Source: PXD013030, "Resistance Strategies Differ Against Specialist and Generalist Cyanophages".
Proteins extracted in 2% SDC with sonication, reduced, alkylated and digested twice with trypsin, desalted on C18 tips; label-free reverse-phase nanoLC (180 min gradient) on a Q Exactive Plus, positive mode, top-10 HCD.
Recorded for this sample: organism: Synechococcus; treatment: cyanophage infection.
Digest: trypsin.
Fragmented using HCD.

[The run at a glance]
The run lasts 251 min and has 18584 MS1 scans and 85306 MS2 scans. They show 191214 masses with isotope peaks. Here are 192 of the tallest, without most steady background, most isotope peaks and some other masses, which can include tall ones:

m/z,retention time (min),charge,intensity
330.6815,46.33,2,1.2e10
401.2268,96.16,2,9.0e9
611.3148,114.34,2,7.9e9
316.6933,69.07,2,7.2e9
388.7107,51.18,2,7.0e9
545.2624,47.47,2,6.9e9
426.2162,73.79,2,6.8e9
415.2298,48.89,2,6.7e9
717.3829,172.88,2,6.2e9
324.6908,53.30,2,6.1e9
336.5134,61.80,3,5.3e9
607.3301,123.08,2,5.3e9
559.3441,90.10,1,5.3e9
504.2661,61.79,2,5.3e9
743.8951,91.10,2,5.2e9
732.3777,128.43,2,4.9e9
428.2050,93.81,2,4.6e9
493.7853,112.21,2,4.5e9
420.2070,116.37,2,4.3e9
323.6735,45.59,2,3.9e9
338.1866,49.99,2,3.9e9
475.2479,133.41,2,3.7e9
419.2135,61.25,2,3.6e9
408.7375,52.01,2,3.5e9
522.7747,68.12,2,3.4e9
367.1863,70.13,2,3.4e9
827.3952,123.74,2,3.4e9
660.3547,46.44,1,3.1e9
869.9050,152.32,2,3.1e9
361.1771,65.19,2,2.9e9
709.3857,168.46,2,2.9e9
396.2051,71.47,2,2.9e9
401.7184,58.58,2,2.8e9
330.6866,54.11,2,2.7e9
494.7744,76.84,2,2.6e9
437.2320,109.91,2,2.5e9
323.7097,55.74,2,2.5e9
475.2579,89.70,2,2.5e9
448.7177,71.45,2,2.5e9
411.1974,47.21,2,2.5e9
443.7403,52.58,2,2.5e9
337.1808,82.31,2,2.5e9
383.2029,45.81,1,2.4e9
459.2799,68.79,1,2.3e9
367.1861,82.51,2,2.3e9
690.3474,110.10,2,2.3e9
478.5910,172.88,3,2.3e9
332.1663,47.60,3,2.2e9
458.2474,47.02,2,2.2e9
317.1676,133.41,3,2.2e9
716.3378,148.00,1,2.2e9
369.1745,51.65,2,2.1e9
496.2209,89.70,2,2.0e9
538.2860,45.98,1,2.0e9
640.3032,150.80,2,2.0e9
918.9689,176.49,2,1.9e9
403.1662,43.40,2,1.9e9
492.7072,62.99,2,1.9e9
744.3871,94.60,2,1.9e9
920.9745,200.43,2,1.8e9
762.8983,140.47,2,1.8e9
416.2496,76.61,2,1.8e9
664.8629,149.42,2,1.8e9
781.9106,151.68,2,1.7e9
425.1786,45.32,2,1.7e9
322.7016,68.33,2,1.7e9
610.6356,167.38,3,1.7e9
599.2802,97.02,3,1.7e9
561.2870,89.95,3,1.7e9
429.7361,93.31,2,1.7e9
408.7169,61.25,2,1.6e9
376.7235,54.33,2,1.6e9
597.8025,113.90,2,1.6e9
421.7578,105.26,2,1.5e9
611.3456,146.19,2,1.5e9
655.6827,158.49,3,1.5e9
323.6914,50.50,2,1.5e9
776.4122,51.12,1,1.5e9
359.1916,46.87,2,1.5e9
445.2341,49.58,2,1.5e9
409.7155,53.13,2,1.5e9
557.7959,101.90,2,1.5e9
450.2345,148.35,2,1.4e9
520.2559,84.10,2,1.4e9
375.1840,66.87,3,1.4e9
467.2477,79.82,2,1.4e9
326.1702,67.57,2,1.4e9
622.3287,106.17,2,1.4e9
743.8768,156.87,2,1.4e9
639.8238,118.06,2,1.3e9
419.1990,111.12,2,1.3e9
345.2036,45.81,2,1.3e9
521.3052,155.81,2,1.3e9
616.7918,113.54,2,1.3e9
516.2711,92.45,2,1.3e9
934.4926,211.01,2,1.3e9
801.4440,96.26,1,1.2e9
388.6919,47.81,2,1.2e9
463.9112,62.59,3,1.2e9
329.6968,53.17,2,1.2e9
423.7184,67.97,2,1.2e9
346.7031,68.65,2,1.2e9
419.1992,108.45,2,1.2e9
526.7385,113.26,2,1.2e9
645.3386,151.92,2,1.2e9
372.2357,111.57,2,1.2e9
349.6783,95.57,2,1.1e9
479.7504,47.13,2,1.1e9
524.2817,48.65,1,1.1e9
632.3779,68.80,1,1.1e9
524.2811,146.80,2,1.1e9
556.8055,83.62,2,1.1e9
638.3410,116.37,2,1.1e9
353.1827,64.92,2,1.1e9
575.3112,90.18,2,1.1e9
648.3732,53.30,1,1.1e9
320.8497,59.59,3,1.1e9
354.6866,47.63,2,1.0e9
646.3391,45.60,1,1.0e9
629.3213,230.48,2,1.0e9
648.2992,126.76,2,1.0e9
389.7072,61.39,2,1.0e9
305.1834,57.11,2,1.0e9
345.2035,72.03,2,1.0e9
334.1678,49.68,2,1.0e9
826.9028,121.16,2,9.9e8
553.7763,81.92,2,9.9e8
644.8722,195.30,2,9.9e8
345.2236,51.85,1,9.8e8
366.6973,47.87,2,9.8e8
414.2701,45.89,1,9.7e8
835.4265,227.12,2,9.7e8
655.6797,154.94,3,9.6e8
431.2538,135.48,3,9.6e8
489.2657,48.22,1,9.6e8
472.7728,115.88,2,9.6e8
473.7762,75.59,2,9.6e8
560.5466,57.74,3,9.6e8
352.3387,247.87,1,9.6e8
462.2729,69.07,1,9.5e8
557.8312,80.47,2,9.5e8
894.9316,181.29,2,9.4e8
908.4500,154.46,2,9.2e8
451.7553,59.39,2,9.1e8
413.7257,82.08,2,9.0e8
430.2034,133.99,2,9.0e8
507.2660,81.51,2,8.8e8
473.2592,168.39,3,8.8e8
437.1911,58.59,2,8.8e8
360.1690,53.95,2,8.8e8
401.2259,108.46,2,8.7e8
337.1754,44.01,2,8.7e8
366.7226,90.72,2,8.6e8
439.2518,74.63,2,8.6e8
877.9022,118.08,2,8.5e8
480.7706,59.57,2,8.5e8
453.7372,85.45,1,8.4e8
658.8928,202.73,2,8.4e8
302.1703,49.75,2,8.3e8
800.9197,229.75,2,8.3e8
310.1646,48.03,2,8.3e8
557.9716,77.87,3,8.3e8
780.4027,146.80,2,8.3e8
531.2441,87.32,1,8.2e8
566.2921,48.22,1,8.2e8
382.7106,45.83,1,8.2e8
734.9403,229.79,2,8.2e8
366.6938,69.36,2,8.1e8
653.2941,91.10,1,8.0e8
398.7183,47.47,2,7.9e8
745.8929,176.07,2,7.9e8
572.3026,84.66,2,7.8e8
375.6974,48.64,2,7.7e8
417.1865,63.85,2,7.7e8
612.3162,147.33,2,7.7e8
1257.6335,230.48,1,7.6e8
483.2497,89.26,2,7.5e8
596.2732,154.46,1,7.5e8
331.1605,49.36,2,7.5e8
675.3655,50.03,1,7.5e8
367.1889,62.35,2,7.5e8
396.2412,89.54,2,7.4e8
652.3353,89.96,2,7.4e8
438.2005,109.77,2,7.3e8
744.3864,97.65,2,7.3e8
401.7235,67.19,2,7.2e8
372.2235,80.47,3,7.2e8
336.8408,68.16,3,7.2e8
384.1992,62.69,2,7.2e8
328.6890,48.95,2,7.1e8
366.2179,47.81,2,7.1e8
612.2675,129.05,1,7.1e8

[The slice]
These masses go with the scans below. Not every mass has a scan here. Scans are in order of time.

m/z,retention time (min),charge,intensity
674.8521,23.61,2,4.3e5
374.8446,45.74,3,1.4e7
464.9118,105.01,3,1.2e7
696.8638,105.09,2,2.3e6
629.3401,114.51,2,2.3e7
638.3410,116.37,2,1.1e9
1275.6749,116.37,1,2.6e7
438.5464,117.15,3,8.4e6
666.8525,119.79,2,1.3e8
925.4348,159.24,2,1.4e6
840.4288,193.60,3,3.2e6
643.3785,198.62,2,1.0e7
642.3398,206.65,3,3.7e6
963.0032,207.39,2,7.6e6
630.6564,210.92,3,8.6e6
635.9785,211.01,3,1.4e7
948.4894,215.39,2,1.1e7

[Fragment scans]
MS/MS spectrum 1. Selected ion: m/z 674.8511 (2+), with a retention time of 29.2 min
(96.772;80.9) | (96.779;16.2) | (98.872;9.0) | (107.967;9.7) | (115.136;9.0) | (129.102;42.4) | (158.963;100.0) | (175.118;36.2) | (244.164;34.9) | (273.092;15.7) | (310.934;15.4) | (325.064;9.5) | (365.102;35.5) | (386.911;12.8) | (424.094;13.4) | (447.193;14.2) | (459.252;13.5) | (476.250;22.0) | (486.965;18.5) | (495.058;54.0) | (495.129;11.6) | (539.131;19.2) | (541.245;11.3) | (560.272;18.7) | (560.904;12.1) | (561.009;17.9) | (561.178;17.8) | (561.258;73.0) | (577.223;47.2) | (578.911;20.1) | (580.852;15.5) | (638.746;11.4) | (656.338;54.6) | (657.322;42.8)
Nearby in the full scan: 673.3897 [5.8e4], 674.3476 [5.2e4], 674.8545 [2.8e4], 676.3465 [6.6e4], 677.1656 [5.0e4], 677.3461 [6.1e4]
Sequence: no reliable match

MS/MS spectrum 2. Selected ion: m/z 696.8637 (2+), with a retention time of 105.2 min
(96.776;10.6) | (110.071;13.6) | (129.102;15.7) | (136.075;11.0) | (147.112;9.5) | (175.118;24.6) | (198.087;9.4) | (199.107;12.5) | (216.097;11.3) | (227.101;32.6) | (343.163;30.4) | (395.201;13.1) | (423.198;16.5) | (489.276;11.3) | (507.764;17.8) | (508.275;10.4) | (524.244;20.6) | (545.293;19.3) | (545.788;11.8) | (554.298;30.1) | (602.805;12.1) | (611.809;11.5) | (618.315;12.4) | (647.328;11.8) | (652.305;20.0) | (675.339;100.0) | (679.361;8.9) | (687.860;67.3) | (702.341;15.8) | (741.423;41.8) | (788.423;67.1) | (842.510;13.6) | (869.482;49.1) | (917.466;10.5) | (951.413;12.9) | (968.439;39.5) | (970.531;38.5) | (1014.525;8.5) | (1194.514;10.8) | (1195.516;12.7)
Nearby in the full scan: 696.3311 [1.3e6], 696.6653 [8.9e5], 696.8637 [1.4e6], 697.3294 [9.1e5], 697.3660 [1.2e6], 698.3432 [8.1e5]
Sequence: VADHTGAPEILGGR [99%]
Peaks accounted for:
(96.776;10.6) [?] | (110.071;13.6) [H immonium] | (129.102;15.7) [?] | (136.075;11.0) [?] | (147.112;9.5) [?] | (175.118;24.6) [y1] | (198.087;9.4) [?] | (199.107;12.5) [int(PE-CO)] | (216.097;11.3) [?] | (227.101;32.6) [int(PE)] | (343.163;30.4) [?] | (395.201;13.1) [a4] | (423.198;16.5) [b4] | (489.276;11.3) [?] | (507.764;17.8) [?] | (508.275;10.4) [?] | (524.244;20.6) [b5] | (545.293;19.3) [y11-H2O^2+] | (545.788;11.8) [y11-NH3^2+] | (554.298;30.1) [y11^2+] | (602.805;12.1) [y12-H2O^2+] | (611.809;11.5) [y12^2+] | (618.315;12.4) [?] | (647.328;11.8) [y13^2+] | (652.305;20.0) [b7] | (675.339;100.0) [?] | (679.361;8.9) [?] | (687.860;67.3) [precursor-H2O^2+] | (702.341;15.8) [?] | (741.423;41.8) [y7] | (788.423;67.1) [?] | (842.510;13.6) [?] | (869.482;49.1) [y9] | (917.466;10.5) [?] | (951.413;12.9) [?] | (968.439;39.5) [?] | (970.531;38.5) [y10] | (1014.525;8.5) [?] | (1194.514;10.8) [?] | (1195.516;12.7) [?]

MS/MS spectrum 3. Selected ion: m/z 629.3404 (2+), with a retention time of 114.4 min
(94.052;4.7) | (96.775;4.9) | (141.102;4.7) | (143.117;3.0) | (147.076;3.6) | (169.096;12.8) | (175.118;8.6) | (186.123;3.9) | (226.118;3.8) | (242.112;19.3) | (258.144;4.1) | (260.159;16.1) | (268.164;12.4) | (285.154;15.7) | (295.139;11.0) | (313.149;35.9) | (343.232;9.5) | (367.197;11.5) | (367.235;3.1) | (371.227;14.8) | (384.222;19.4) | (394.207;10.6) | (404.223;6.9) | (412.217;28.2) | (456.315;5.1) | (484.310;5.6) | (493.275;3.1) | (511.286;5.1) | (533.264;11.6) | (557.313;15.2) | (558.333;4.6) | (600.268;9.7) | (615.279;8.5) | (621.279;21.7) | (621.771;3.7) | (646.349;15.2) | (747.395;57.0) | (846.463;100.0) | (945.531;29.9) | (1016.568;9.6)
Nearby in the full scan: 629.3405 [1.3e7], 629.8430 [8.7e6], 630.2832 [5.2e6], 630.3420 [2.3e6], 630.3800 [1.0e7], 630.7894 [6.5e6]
Sequence: SGPAVVTLE[Carbamidomethyl]TAR [30%] / another sequence or form [70%]
Peaks accounted for:
(94.052;4.7) [?] | (96.775;4.9) [?] | (141.102;4.7) [int(PA-CO)] | (143.117;3.0) [?] | (147.076;3.6) [?] | (169.096;12.8) [int(PA)] | (175.118;8.6) [y1] | (186.123;3.9) [?] | (226.118;3.8) [int(GPA)] | (242.112;19.3) [b3] | (258.144;4.1) [?] | (260.159;16.1) [?] | (268.164;12.4) [int(PAV)] | (285.154;15.7) [a4] | (295.139;11.0) [b4-H2O] | (313.149;35.9) [b4] | (343.232;9.5) [?] | (367.197;11.5) [?] | (367.235;3.1) [int(PAVV)] | (371.227;14.8) [int(AVVT)] | (384.222;19.4) [a5] | (394.207;10.6) [b5-H2O] | (404.223;6.9) [?] | (412.217;28.2) [b5] | (456.315;5.1) [?] | (484.310;5.6) [?] | (493.275;3.1) [b6-H2O] | (511.286;5.1) [b6] | (533.264;11.6) [y4] | (557.313;15.2) [y10^2+] | (558.333;4.6) [?] | (600.268;9.7) [?] | (615.279;8.5) [?] | (621.279;21.7) [?] | (621.771;3.7) [?] | (646.349;15.2) [y5] | (747.395;57.0) [y6] | (846.463;100.0) [y7] | (945.531;29.9) [y8] | (1016.568;9.6) [y9]

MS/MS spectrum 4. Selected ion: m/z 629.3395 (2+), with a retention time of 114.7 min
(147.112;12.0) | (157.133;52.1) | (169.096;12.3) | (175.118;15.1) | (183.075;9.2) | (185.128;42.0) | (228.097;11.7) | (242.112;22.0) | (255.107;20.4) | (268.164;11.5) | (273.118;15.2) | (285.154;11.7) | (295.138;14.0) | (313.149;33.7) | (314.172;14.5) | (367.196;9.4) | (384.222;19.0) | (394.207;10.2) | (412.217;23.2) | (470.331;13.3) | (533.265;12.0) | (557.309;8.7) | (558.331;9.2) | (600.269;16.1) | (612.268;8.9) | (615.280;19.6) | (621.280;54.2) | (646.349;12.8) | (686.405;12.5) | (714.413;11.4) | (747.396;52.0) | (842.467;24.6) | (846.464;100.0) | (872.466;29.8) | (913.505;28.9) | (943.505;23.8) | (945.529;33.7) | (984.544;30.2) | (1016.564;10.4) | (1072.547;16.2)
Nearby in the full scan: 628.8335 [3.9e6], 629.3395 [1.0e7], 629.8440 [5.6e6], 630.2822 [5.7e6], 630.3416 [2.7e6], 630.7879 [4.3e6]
Sequence: SGPAVVTLE[Carbamidomethyl]TAR [70%] / another sequence or form [30%]
Peaks accounted for:
(147.112;12.0) [?] | (157.133;52.1) [?] | (169.096;12.3) [?] | (175.118;15.1) [y1] | (183.075;9.2) [?] | (185.128;42.0) [?] | (228.097;11.7) [?] | (242.112;22.0) [b3] | (255.107;20.4) [?] | (268.164;11.5) [int(PAV)] | (273.118;15.2) [?] | (285.154;11.7) [a4] | (295.138;14.0) [b4-H2O] | (313.149;33.7) [b4] | (314.172;14.5) [?] | (367.196;9.4) [?] | (384.222;19.0) [a5] | (394.207;10.2) [b5-H2O] | (412.217;23.2) [b5] | (470.331;13.3) [?] | (533.265;12.0) [y4] | (557.309;8.7) [y10^2+] | (558.331;9.2) [?] | (600.269;16.1) [?] | (612.268;8.9) [?] | (615.280;19.6) [?] | (621.280;54.2) [?] | (646.349;12.8) [y5] | (686.405;12.5) [?] | (714.413;11.4) [?] | (747.396;52.0) [y6] | (842.467;24.6) [?] | (846.464;100.0) [y7] | (872.466;29.8) [?] | (913.505;28.9) [?] | (943.505;23.8) [?] | (945.529;33.7) [y8] | (984.544;30.2) [?] | (1016.564;10.4) [y9] | (1072.547;16.2) [?]

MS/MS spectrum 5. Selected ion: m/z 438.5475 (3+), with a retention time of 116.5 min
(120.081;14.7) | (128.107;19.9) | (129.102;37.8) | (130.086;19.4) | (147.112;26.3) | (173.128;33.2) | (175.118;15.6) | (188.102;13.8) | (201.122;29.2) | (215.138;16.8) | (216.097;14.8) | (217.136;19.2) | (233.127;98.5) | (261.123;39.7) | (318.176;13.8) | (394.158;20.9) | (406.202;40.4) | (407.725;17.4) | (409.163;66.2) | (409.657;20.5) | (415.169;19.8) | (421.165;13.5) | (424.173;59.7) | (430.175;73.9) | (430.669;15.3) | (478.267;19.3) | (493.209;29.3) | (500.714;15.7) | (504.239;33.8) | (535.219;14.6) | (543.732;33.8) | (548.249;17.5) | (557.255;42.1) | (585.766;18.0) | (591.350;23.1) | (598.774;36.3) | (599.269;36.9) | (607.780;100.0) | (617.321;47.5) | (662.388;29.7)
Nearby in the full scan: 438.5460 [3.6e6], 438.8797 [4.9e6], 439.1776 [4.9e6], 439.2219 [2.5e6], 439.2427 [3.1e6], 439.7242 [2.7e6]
Sequence: not identified

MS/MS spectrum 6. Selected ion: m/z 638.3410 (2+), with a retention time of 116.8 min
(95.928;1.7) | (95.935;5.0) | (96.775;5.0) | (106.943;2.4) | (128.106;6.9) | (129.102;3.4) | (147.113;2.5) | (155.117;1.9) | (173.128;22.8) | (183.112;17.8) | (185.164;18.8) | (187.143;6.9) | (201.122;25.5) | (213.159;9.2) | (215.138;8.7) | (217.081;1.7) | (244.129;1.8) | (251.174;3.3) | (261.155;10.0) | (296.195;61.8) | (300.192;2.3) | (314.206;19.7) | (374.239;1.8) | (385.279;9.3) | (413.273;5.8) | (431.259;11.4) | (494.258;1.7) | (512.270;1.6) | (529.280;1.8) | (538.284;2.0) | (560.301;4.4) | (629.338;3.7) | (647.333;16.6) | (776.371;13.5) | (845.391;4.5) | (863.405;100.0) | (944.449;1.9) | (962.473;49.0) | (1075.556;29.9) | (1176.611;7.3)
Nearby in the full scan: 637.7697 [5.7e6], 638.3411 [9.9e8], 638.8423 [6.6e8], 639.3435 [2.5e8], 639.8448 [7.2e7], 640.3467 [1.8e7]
Sequence: VTLVSESEGLNK [99%]
Peaks accounted for:
(95.928;1.7) [?] | (95.935;5.0) [?] | (96.775;5.0) [?] | (106.943;2.4) [?] | (128.106;6.9) [?] | (129.102;3.4) [y1-H2O] | (147.113;2.5) [y1] | (155.117;1.9) [?] | (173.128;22.8) [a2] | (183.112;17.8) [b2-H2O] | (185.164;18.8) [int(LV-CO)] | (187.143;6.9) [int(TL-CO)] | (201.122;25.5) [b2] | (213.159;9.2) [int(LV)] | (215.138;8.7) [int(TL)] | (217.081;1.7) [int(SE)] | (244.129;1.8) [y2-NH3] | (251.174;3.3) [?] | (261.155;10.0) [y2] | (296.195;61.8) [b3-H2O] | (300.192;2.3) [int(LVS)] | (314.206;19.7) [b3] | (374.239;1.8) [y3] | (385.279;9.3) [a4] | (413.273;5.8) [b4] | (431.259;11.4) [y4] | (494.258;1.7) [?] | (512.270;1.6) [?] | (529.280;1.8) [y10-H2O^2+] | (538.284;2.0) [y10^2+] | (560.301;4.4) [y5] | (629.338;3.7) [?] | (647.333;16.6) [y6] | (776.371;13.5) [y7] | (845.391;4.5) [y8-H2O] | (863.405;100.0) [y8] | (944.449;1.9) [?] | (962.473;49.0) [y9] | (1075.556;29.9) [y10] | (1176.611;7.3) [y11]

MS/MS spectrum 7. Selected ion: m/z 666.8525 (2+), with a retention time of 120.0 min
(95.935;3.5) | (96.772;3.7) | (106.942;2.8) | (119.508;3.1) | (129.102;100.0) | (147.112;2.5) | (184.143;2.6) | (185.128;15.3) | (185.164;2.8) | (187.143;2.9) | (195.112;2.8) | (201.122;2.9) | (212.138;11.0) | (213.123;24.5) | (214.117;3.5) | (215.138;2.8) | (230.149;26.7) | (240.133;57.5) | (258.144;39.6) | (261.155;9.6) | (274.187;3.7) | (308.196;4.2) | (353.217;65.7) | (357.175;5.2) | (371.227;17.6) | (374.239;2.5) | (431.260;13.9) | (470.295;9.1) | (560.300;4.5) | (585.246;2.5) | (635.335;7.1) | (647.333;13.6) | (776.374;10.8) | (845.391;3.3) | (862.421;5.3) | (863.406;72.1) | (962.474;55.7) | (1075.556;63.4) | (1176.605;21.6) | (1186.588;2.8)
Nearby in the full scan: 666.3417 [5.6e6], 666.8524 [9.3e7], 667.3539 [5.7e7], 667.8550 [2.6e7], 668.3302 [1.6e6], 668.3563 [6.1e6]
Relative to scan 6, this peptide measures about 57.02 Da heavier. Shared peaks include that scan's y4, y5, y6, y7, y8, y9, y10 and y11. Moved by the same mass: scan 6's b2 to 258.144, b3 to 371.227, b4 to 470.295.
Sequence: [Carbamidomethyl]-VTLVSESEGLNK [80%] / another sequence or form [20%]
Peaks accounted for:
(95.935;3.5) [?] | (96.772;3.7) [?] | (106.942;2.8) [?] | (119.508;3.1) [?] | (129.102;100.0) [a1] | (147.112;2.5) [y1] | (184.143;2.6) [?] | (185.128;15.3) [?] | (185.164;2.8) [?] | (187.143;2.9) [int(TL-CO)] | (195.112;2.8) [?] | (201.122;2.9) [?] | (212.138;11.0) [?] | (213.123;24.5) [?] | (214.117;3.5) [?] | (215.138;2.8) [int(TL)] | (230.149;26.7) [a2] | (240.133;57.5) [b2-H2O] | (258.144;39.6) [b2] | (261.155;9.6) [y2] | (274.187;3.7) [?] | (308.196;4.2) [?] | (353.217;65.7) [b3-H2O] | (357.175;5.2) [?] | (371.227;17.6) [b3] | (374.239;2.5) [y3] | (431.260;13.9) [y4] | (470.295;9.1) [b4] | (560.300;4.5) [y5] | (585.246;2.5) [?] | (635.335;7.1) [?] | (647.333;13.6) [y6] | (776.374;10.8) [y7] | (845.391;3.3) [y8-H2O] | (862.421;5.3) [?] | (863.406;72.1) [y8] | (962.474;55.7) [y9] | (1075.556;63.4) [y10] | (1176.605;21.6) [y11] | (1186.588;2.8) [b11]

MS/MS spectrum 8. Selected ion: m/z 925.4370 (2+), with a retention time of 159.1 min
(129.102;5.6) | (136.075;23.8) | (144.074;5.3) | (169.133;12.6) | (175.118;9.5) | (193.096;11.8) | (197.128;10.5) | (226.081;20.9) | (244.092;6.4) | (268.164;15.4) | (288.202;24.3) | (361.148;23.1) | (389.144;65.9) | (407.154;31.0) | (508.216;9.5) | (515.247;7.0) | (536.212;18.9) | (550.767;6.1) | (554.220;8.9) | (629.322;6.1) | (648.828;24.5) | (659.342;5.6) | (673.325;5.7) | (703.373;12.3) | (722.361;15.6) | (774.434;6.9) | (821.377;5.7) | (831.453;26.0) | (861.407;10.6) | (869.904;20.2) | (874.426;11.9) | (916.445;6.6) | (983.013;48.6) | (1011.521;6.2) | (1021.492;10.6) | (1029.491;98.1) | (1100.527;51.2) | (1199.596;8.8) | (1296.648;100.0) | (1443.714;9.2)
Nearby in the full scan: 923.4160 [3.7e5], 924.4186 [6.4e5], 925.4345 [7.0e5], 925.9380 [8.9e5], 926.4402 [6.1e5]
Sequence: E[Carbamidomethyl]GYFPVAPNDTAQDIR [60%] / another sequence or form [40%]
Peaks accounted for:
(129.102;5.6) [?] | (136.075;23.8) [Y immonium] | (144.074;5.3) [?] | (169.133;12.6) [int(PV-CO)] | (175.118;9.5) [y1] | (193.096;11.8) [?] | (197.128;10.5) [int(PV)] | (226.081;20.9) [b2-H2O] | (244.092;6.4) [b2] | (268.164;15.4) [int(PVA)] | (288.202;24.3) [y2] | (361.148;23.1) [?] | (389.144;65.9) [b3-H2O] | (407.154;31.0) [b3] | (508.216;9.5) [?] | (515.247;7.0) [y9^2+] | (536.212;18.9) [b4-H2O] | (550.767;6.1) [y10^2+] | (554.220;8.9) [b4] | (629.322;6.1) [?] | (648.828;24.5) [y12^2+] | (659.342;5.6) [?] | (673.325;5.7) [?] | (703.373;12.3) [y6] | (722.361;15.6) [y13^2+] | (774.434;6.9) [?] | (821.377;5.7) [b7] | (831.453;26.0) [?] | (861.407;10.6) [?] | (869.904;20.2) [?] | (874.426;11.9) [?] | (916.445;6.6) [?] | (983.013;48.6) [?] | (1011.521;6.2) [?] | (1021.492;10.6) [?] | (1029.491;98.1) [y9] | (1100.527;51.2) [y10] | (1199.596;8.8) [y11] | (1296.648;100.0) [y12] | (1443.714;9.2) [y13]

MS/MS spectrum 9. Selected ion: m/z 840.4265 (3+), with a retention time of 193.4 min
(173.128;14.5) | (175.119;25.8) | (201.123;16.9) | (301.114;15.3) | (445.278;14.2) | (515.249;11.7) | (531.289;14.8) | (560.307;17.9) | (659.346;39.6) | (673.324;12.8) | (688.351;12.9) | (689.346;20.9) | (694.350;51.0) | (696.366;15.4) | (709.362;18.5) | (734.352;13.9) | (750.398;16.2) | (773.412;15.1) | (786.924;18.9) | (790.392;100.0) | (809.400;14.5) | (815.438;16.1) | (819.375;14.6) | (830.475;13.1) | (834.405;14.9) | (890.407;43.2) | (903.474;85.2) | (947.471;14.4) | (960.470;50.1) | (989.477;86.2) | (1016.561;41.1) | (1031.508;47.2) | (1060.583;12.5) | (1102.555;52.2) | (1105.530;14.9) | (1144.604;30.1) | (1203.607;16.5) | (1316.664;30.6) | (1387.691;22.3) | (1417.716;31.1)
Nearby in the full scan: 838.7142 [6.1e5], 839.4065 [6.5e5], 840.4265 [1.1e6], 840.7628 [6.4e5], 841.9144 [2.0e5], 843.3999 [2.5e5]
Sequence: KAMIEDMAVLTN[Deamidated]GQLITEDQGLK [95%]
Peaks accounted for:
(173.128;14.5) [?] | (175.119;25.8) [?] | (201.123;16.9) [?] | (301.114;15.3) [int(N[Deamidated]GQ)] | (445.278;14.2) [y4] | (515.249;11.7) [?] | (531.289;14.8) [?] | (560.307;17.9) [y5] | (659.346;39.6) [?] | (673.324;12.8) [?] | (688.351;12.9) [?] | (689.346;20.9) [y6] | (694.350;51.0) [?] | (696.366;15.4) [?] | (709.362;18.5) [y13^2+] | (734.352;13.9) [?] | (750.398;16.2) [?] | (773.412;15.1) [?] | (786.924;18.9) [?] | (790.392;100.0) [y7] | (809.400;14.5) [?] | (815.438;16.1) [y15^2+] | (819.375;14.6) [b7] | (830.475;13.1) [?] | (834.405;14.9) [?] | (890.407;43.2) [b8] | (903.474;85.2) [y8] | (947.471;14.4) [?] | (960.470;50.1) [?] | (989.477;86.2) [b9] | (1016.561;41.1) [y9] | (1031.508;47.2) [?] | (1060.583;12.5) [?] | (1102.555;52.2) [b10] | (1105.530;14.9) [?] | (1144.604;30.1) [y10] | (1203.607;16.5) [b11] | (1316.664;30.6) [y12] | (1387.691;22.3) [?] | (1417.716;31.1) [y13]

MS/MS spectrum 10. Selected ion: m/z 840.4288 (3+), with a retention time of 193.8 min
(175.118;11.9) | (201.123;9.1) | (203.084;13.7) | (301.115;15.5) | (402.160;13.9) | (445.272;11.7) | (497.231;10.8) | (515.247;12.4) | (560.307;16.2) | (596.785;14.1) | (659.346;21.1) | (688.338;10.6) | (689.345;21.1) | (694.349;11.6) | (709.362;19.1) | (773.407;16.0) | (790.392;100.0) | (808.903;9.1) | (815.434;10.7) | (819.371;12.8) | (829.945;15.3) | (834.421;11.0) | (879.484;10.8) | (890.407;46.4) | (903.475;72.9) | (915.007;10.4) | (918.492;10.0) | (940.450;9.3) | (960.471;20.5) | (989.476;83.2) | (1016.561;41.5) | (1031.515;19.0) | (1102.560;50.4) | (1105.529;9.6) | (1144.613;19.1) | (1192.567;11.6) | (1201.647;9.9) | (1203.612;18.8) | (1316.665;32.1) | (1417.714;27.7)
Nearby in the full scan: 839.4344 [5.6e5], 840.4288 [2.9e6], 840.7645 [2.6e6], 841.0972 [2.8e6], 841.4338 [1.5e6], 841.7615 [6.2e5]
Same precursor as scan 9 and at about the same time. Recurring here: that scan's y7, y8, y9, y10, y12, y13, y13^2+ and y15^2+.
Sequence: KAMIEDMAVLTN[Deamidated]GQLITEDQGLK [98%]
Peaks accounted for:
(175.118;11.9) [?] | (201.123;9.1) [?] | (203.084;13.7) [int(AM)] | (301.115;15.5) [int(N[Deamidated]GQ)] | (402.160;13.9) [int(TN[Deamidated]GQ)] | (445.272;11.7) [y4] | (497.231;10.8) [?] | (515.247;12.4) [?] | (560.307;16.2) [y5] | (596.785;14.1) [?] | (659.346;21.1) [?] | (688.338;10.6) [b6] | (689.345;21.1) [y6] | (694.349;11.6) [?] | (709.362;19.1) [y13^2+] | (773.407;16.0) [?] | (790.392;100.0) [y7] | (808.903;9.1) [b15^2+] | (815.434;10.7) [y15^2+] | (819.371;12.8) [b7] | (829.945;15.3) [?] | (834.421;11.0) [precursor-H2O^3+] | (879.484;10.8) [?] | (890.407;46.4) [b8] | (903.475;72.9) [y8] | (915.007;10.4) [?] | (918.492;10.0) [?] | (940.450;9.3) [?] | (960.471;20.5) [?] | (989.476;83.2) [b9] | (1016.561;41.5) [y9] | (1031.515;19.0) [?] | (1102.560;50.4) [b10] | (1105.529;9.6) [?] | (1144.613;19.1) [y10] | (1192.567;11.6) [?] | (1201.647;9.9) [y11] | (1203.612;18.8) [b11] | (1316.665;32.1) [y12] | (1417.714;27.7) [y13]

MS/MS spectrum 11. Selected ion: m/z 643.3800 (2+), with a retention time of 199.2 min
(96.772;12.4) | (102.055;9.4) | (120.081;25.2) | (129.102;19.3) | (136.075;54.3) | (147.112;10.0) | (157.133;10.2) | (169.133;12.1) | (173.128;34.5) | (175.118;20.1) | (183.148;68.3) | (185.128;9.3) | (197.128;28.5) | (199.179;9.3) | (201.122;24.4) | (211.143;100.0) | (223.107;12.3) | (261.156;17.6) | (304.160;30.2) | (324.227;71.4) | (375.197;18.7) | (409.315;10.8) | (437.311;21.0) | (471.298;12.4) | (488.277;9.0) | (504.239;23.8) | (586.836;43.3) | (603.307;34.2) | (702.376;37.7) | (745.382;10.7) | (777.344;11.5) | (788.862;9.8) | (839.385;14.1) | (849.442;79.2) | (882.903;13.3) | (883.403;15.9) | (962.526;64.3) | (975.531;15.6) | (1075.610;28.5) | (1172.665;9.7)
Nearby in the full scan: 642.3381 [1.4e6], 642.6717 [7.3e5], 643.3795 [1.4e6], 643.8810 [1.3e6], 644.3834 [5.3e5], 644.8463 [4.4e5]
Sequence: LPILFVVENNK [99%]
Peaks accounted for:
(96.772;12.4) [?] | (102.055;9.4) [E immonium] | (120.081;25.2) [F immonium] | (129.102;19.3) [y1-H2O] | (136.075;54.3) [?] | (147.112;10.0) [y1] | (157.133;10.2) [?] | (169.133;12.1) [?] | (173.128;34.5) [?] | (175.118;20.1) [?] | (183.148;68.3) [a2] | (185.128;9.3) [?] | (197.128;28.5) [?] | (199.179;9.3) [?] | (201.122;24.4) [?] | (211.143;100.0) [b2] | (223.107;12.3) [?] | (261.156;17.6) [y2] | (304.160;30.2) [?] | (324.227;71.4) [b3] | (375.197;18.7) [y3] | (409.315;10.8) [a4] | (437.311;21.0) [b4] | (471.298;12.4) [int(PILF)] | (488.277;9.0) [?] | (504.239;23.8) [y4] | (586.836;43.3) [y10^2+] | (603.307;34.2) [y5] | (702.376;37.7) [y6] | (745.382;10.7) [?] | (777.344;11.5) [?] | (788.862;9.8) [?] | (839.385;14.1) [?] | (849.442;79.2) [y7] | (882.903;13.3) [?] | (883.403;15.9) [?] | (962.526;64.3) [y8] | (975.531;15.6) [?] | (1075.610;28.5) [y9] | (1172.665;9.7) [y10]

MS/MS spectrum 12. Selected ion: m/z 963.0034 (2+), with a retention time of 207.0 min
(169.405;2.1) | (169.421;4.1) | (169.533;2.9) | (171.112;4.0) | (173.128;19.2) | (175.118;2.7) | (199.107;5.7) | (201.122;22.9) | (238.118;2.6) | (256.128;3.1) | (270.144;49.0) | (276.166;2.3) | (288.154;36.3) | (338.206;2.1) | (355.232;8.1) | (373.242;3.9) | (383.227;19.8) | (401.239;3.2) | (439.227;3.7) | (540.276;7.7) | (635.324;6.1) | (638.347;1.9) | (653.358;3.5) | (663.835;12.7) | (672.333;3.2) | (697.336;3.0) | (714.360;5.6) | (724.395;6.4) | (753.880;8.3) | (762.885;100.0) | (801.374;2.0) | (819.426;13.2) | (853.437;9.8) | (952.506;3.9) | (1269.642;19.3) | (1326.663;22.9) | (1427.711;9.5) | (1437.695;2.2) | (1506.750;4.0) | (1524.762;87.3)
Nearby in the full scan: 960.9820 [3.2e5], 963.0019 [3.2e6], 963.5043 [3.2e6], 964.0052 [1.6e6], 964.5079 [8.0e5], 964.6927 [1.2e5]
Sequence: unidentified

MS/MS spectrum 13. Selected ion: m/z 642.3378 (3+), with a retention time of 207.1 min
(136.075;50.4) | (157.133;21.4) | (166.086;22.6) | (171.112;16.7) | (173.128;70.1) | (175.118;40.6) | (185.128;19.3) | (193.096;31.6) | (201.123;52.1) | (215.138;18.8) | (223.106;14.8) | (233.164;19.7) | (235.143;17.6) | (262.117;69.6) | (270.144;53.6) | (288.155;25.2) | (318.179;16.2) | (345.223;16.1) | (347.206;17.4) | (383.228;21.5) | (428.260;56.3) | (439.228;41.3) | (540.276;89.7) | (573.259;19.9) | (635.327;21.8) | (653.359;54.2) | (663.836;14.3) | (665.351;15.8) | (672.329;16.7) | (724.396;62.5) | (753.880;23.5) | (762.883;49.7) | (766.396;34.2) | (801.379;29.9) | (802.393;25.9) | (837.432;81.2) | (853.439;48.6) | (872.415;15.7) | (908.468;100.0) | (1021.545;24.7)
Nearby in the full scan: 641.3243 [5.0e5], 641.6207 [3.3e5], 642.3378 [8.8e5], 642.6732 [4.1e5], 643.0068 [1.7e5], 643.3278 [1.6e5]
Sequence: not identified

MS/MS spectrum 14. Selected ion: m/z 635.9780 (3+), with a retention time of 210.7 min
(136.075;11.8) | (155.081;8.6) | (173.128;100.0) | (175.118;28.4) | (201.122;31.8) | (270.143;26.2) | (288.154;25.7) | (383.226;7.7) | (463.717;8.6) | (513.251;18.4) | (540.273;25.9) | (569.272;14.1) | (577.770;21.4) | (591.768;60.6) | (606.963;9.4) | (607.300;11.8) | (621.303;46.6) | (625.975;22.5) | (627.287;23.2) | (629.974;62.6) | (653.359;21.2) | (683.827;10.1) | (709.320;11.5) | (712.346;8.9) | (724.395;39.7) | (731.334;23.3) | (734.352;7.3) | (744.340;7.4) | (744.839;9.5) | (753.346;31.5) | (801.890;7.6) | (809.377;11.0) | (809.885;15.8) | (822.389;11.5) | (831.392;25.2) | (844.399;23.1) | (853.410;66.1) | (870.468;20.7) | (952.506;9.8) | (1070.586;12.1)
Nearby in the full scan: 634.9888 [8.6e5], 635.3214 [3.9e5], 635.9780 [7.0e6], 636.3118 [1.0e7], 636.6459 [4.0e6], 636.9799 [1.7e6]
Sequence: SLSLPTGPYVEALTYTR with a calcium ion in place of two protons (+37.947 Da) (unlocalised) [40%] / another sequence or form [60%]
Peaks accounted for:
(136.075;11.8) [Y immonium] | (155.081;8.6) [int(GP)] | (173.128;100.0) [a2] | (175.118;28.4) [y1] | (201.122;31.8) [b2] | (270.143;26.2) [b3-H2O] | (288.154;25.7) [b3] | (383.226;7.7) [b4-H2O] | (463.717;8.6) [?] | (513.251;18.4) [?] | (540.273;25.9) [y4] | (569.272;14.1) [y15^3+] | (577.770;21.4) [?] | (591.768;60.6) [?] | (606.963;9.4) [y16^3+] | (607.300;11.8) [y16^3+ isotope] | (621.303;46.6) [?] | (625.975;22.5) [?] | (627.287;23.2) [?] | (629.974;62.6) [precursor-H2O^3+] | (653.359;21.2) [y5] | (683.827;10.1) [?] | (709.320;11.5) [?] | (712.346;8.9) [?] | (724.395;39.7) [y6] | (731.334;23.3) [?] | (734.352;7.3) [?] | (744.340;7.4) [y13-H2O^2+] | (744.839;9.5) [y13-NH3^2+] | (753.346;31.5) [y13^2+] | (801.890;7.6) [?] | (809.377;11.0) [?] | (809.885;15.8) [y14^2+] | (822.389;11.5) [?] | (831.392;25.2) [?] | (844.399;23.1) [y15-H2O^2+] | (853.410;66.1) [y15^2+] | (870.468;20.7) [?] | (952.506;9.8) [?] | (1070.586;12.1) [?]

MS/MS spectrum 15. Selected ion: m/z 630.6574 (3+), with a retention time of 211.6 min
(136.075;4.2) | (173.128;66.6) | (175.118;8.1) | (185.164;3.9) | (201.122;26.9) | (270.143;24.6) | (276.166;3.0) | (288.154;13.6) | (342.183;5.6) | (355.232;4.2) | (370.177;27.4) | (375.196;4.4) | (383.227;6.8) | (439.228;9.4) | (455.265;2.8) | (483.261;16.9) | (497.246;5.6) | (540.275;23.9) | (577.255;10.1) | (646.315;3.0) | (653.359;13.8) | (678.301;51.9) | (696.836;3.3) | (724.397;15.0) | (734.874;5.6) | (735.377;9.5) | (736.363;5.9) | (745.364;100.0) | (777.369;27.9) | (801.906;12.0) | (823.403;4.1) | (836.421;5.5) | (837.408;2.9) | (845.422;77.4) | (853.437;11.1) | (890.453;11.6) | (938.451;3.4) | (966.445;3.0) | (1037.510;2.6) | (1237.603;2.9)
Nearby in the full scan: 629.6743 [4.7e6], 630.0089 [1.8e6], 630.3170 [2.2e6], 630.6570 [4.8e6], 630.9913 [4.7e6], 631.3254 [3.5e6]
Sequence: not identified

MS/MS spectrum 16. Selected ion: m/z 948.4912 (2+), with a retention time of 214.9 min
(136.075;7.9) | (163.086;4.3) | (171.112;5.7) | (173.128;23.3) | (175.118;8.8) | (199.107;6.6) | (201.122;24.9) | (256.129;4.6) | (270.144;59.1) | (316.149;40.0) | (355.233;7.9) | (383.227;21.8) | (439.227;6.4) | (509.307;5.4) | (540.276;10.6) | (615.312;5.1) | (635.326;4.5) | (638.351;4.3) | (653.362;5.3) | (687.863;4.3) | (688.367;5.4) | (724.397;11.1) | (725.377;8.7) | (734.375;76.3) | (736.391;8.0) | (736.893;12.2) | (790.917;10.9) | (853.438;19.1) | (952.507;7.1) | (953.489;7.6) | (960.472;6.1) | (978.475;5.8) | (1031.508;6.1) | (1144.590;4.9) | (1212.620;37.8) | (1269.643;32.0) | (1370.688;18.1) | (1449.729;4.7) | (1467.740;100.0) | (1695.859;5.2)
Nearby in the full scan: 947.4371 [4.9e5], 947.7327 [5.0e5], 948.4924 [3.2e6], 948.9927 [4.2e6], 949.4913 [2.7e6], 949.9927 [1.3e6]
Sequence: SLS[Formyl]LPTGPYVEALTYTR [90%]
Peaks accounted for:
(136.075;7.9) [Y immonium] | (163.086;4.3) [?] | (171.112;5.7) [int(PT-CO)] | (173.128;23.3) [a2] | (175.118;8.8) [y1] | (199.107;6.6) [int(PT)] | (201.122;24.9) [b2] | (256.129;4.6) [int(PTG)] | (270.144;59.1) [?] | (316.149;40.0) [b3] | (355.233;7.9) [?] | (383.227;21.8) [?] | (439.227;6.4) [y3] | (509.307;5.4) [?] | (540.276;10.6) [y4] | (615.312;5.1) [int(PTGPYV)] | (635.326;4.5) [y11^2+] | (638.351;4.3) [?] | (653.362;5.3) [y5] | (687.863;4.3) [?] | (688.367;5.4) [?] | (724.397;11.1) [y6] | (725.377;8.7) [?] | (734.375;76.3) [y13^2+] | (736.391;8.0) [?] | (736.893;12.2) [?] | (790.917;10.9) [y14^2+] | (853.438;19.1) [y7] | (952.507;7.1) [y8] | (953.489;7.6) [?] | (960.472;6.1) [?] | (978.475;5.8) [?] | (1031.508;6.1) [?] | (1144.590;4.9) [?] | (1212.620;37.8) [y10] | (1269.643;32.0) [y11] | (1370.688;18.1) [y12] | (1449.729;4.7) [y13-H2O] | (1467.740;100.0) [y13] | (1695.859;5.2) [y15]

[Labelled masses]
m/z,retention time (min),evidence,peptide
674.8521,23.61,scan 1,not assigned
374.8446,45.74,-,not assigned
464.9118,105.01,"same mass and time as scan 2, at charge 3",VADHTGAPEILGGR
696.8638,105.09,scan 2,VADHTGAPEILGGR
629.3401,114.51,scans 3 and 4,SGPAVVTLE[Carbamidomethyl]TAR (uncertain)
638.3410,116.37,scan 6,VTLVSESEGLNK
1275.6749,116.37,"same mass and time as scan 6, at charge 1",VTLVSESEGLNK
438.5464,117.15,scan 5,not assigned
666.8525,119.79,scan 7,[Carbamidomethyl]-VTLVSESEGLNK (uncertain)
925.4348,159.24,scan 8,E[Carbamidomethyl]GYFPVAPNDTAQDIR (uncertain)
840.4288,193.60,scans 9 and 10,KAMIEDMAVLTN[Deamidated]GQLITEDQGLK
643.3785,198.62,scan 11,LPILFVVENNK
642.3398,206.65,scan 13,not assigned
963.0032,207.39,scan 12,not assigned
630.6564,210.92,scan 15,not assigned
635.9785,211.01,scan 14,SLSLPTGPYVEALTYTR with a calcium ion in place of two protons (+37.947 Da); the site is not settled (only a guess)
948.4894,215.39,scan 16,SLS[Formyl]LPTGPYVEALTYTR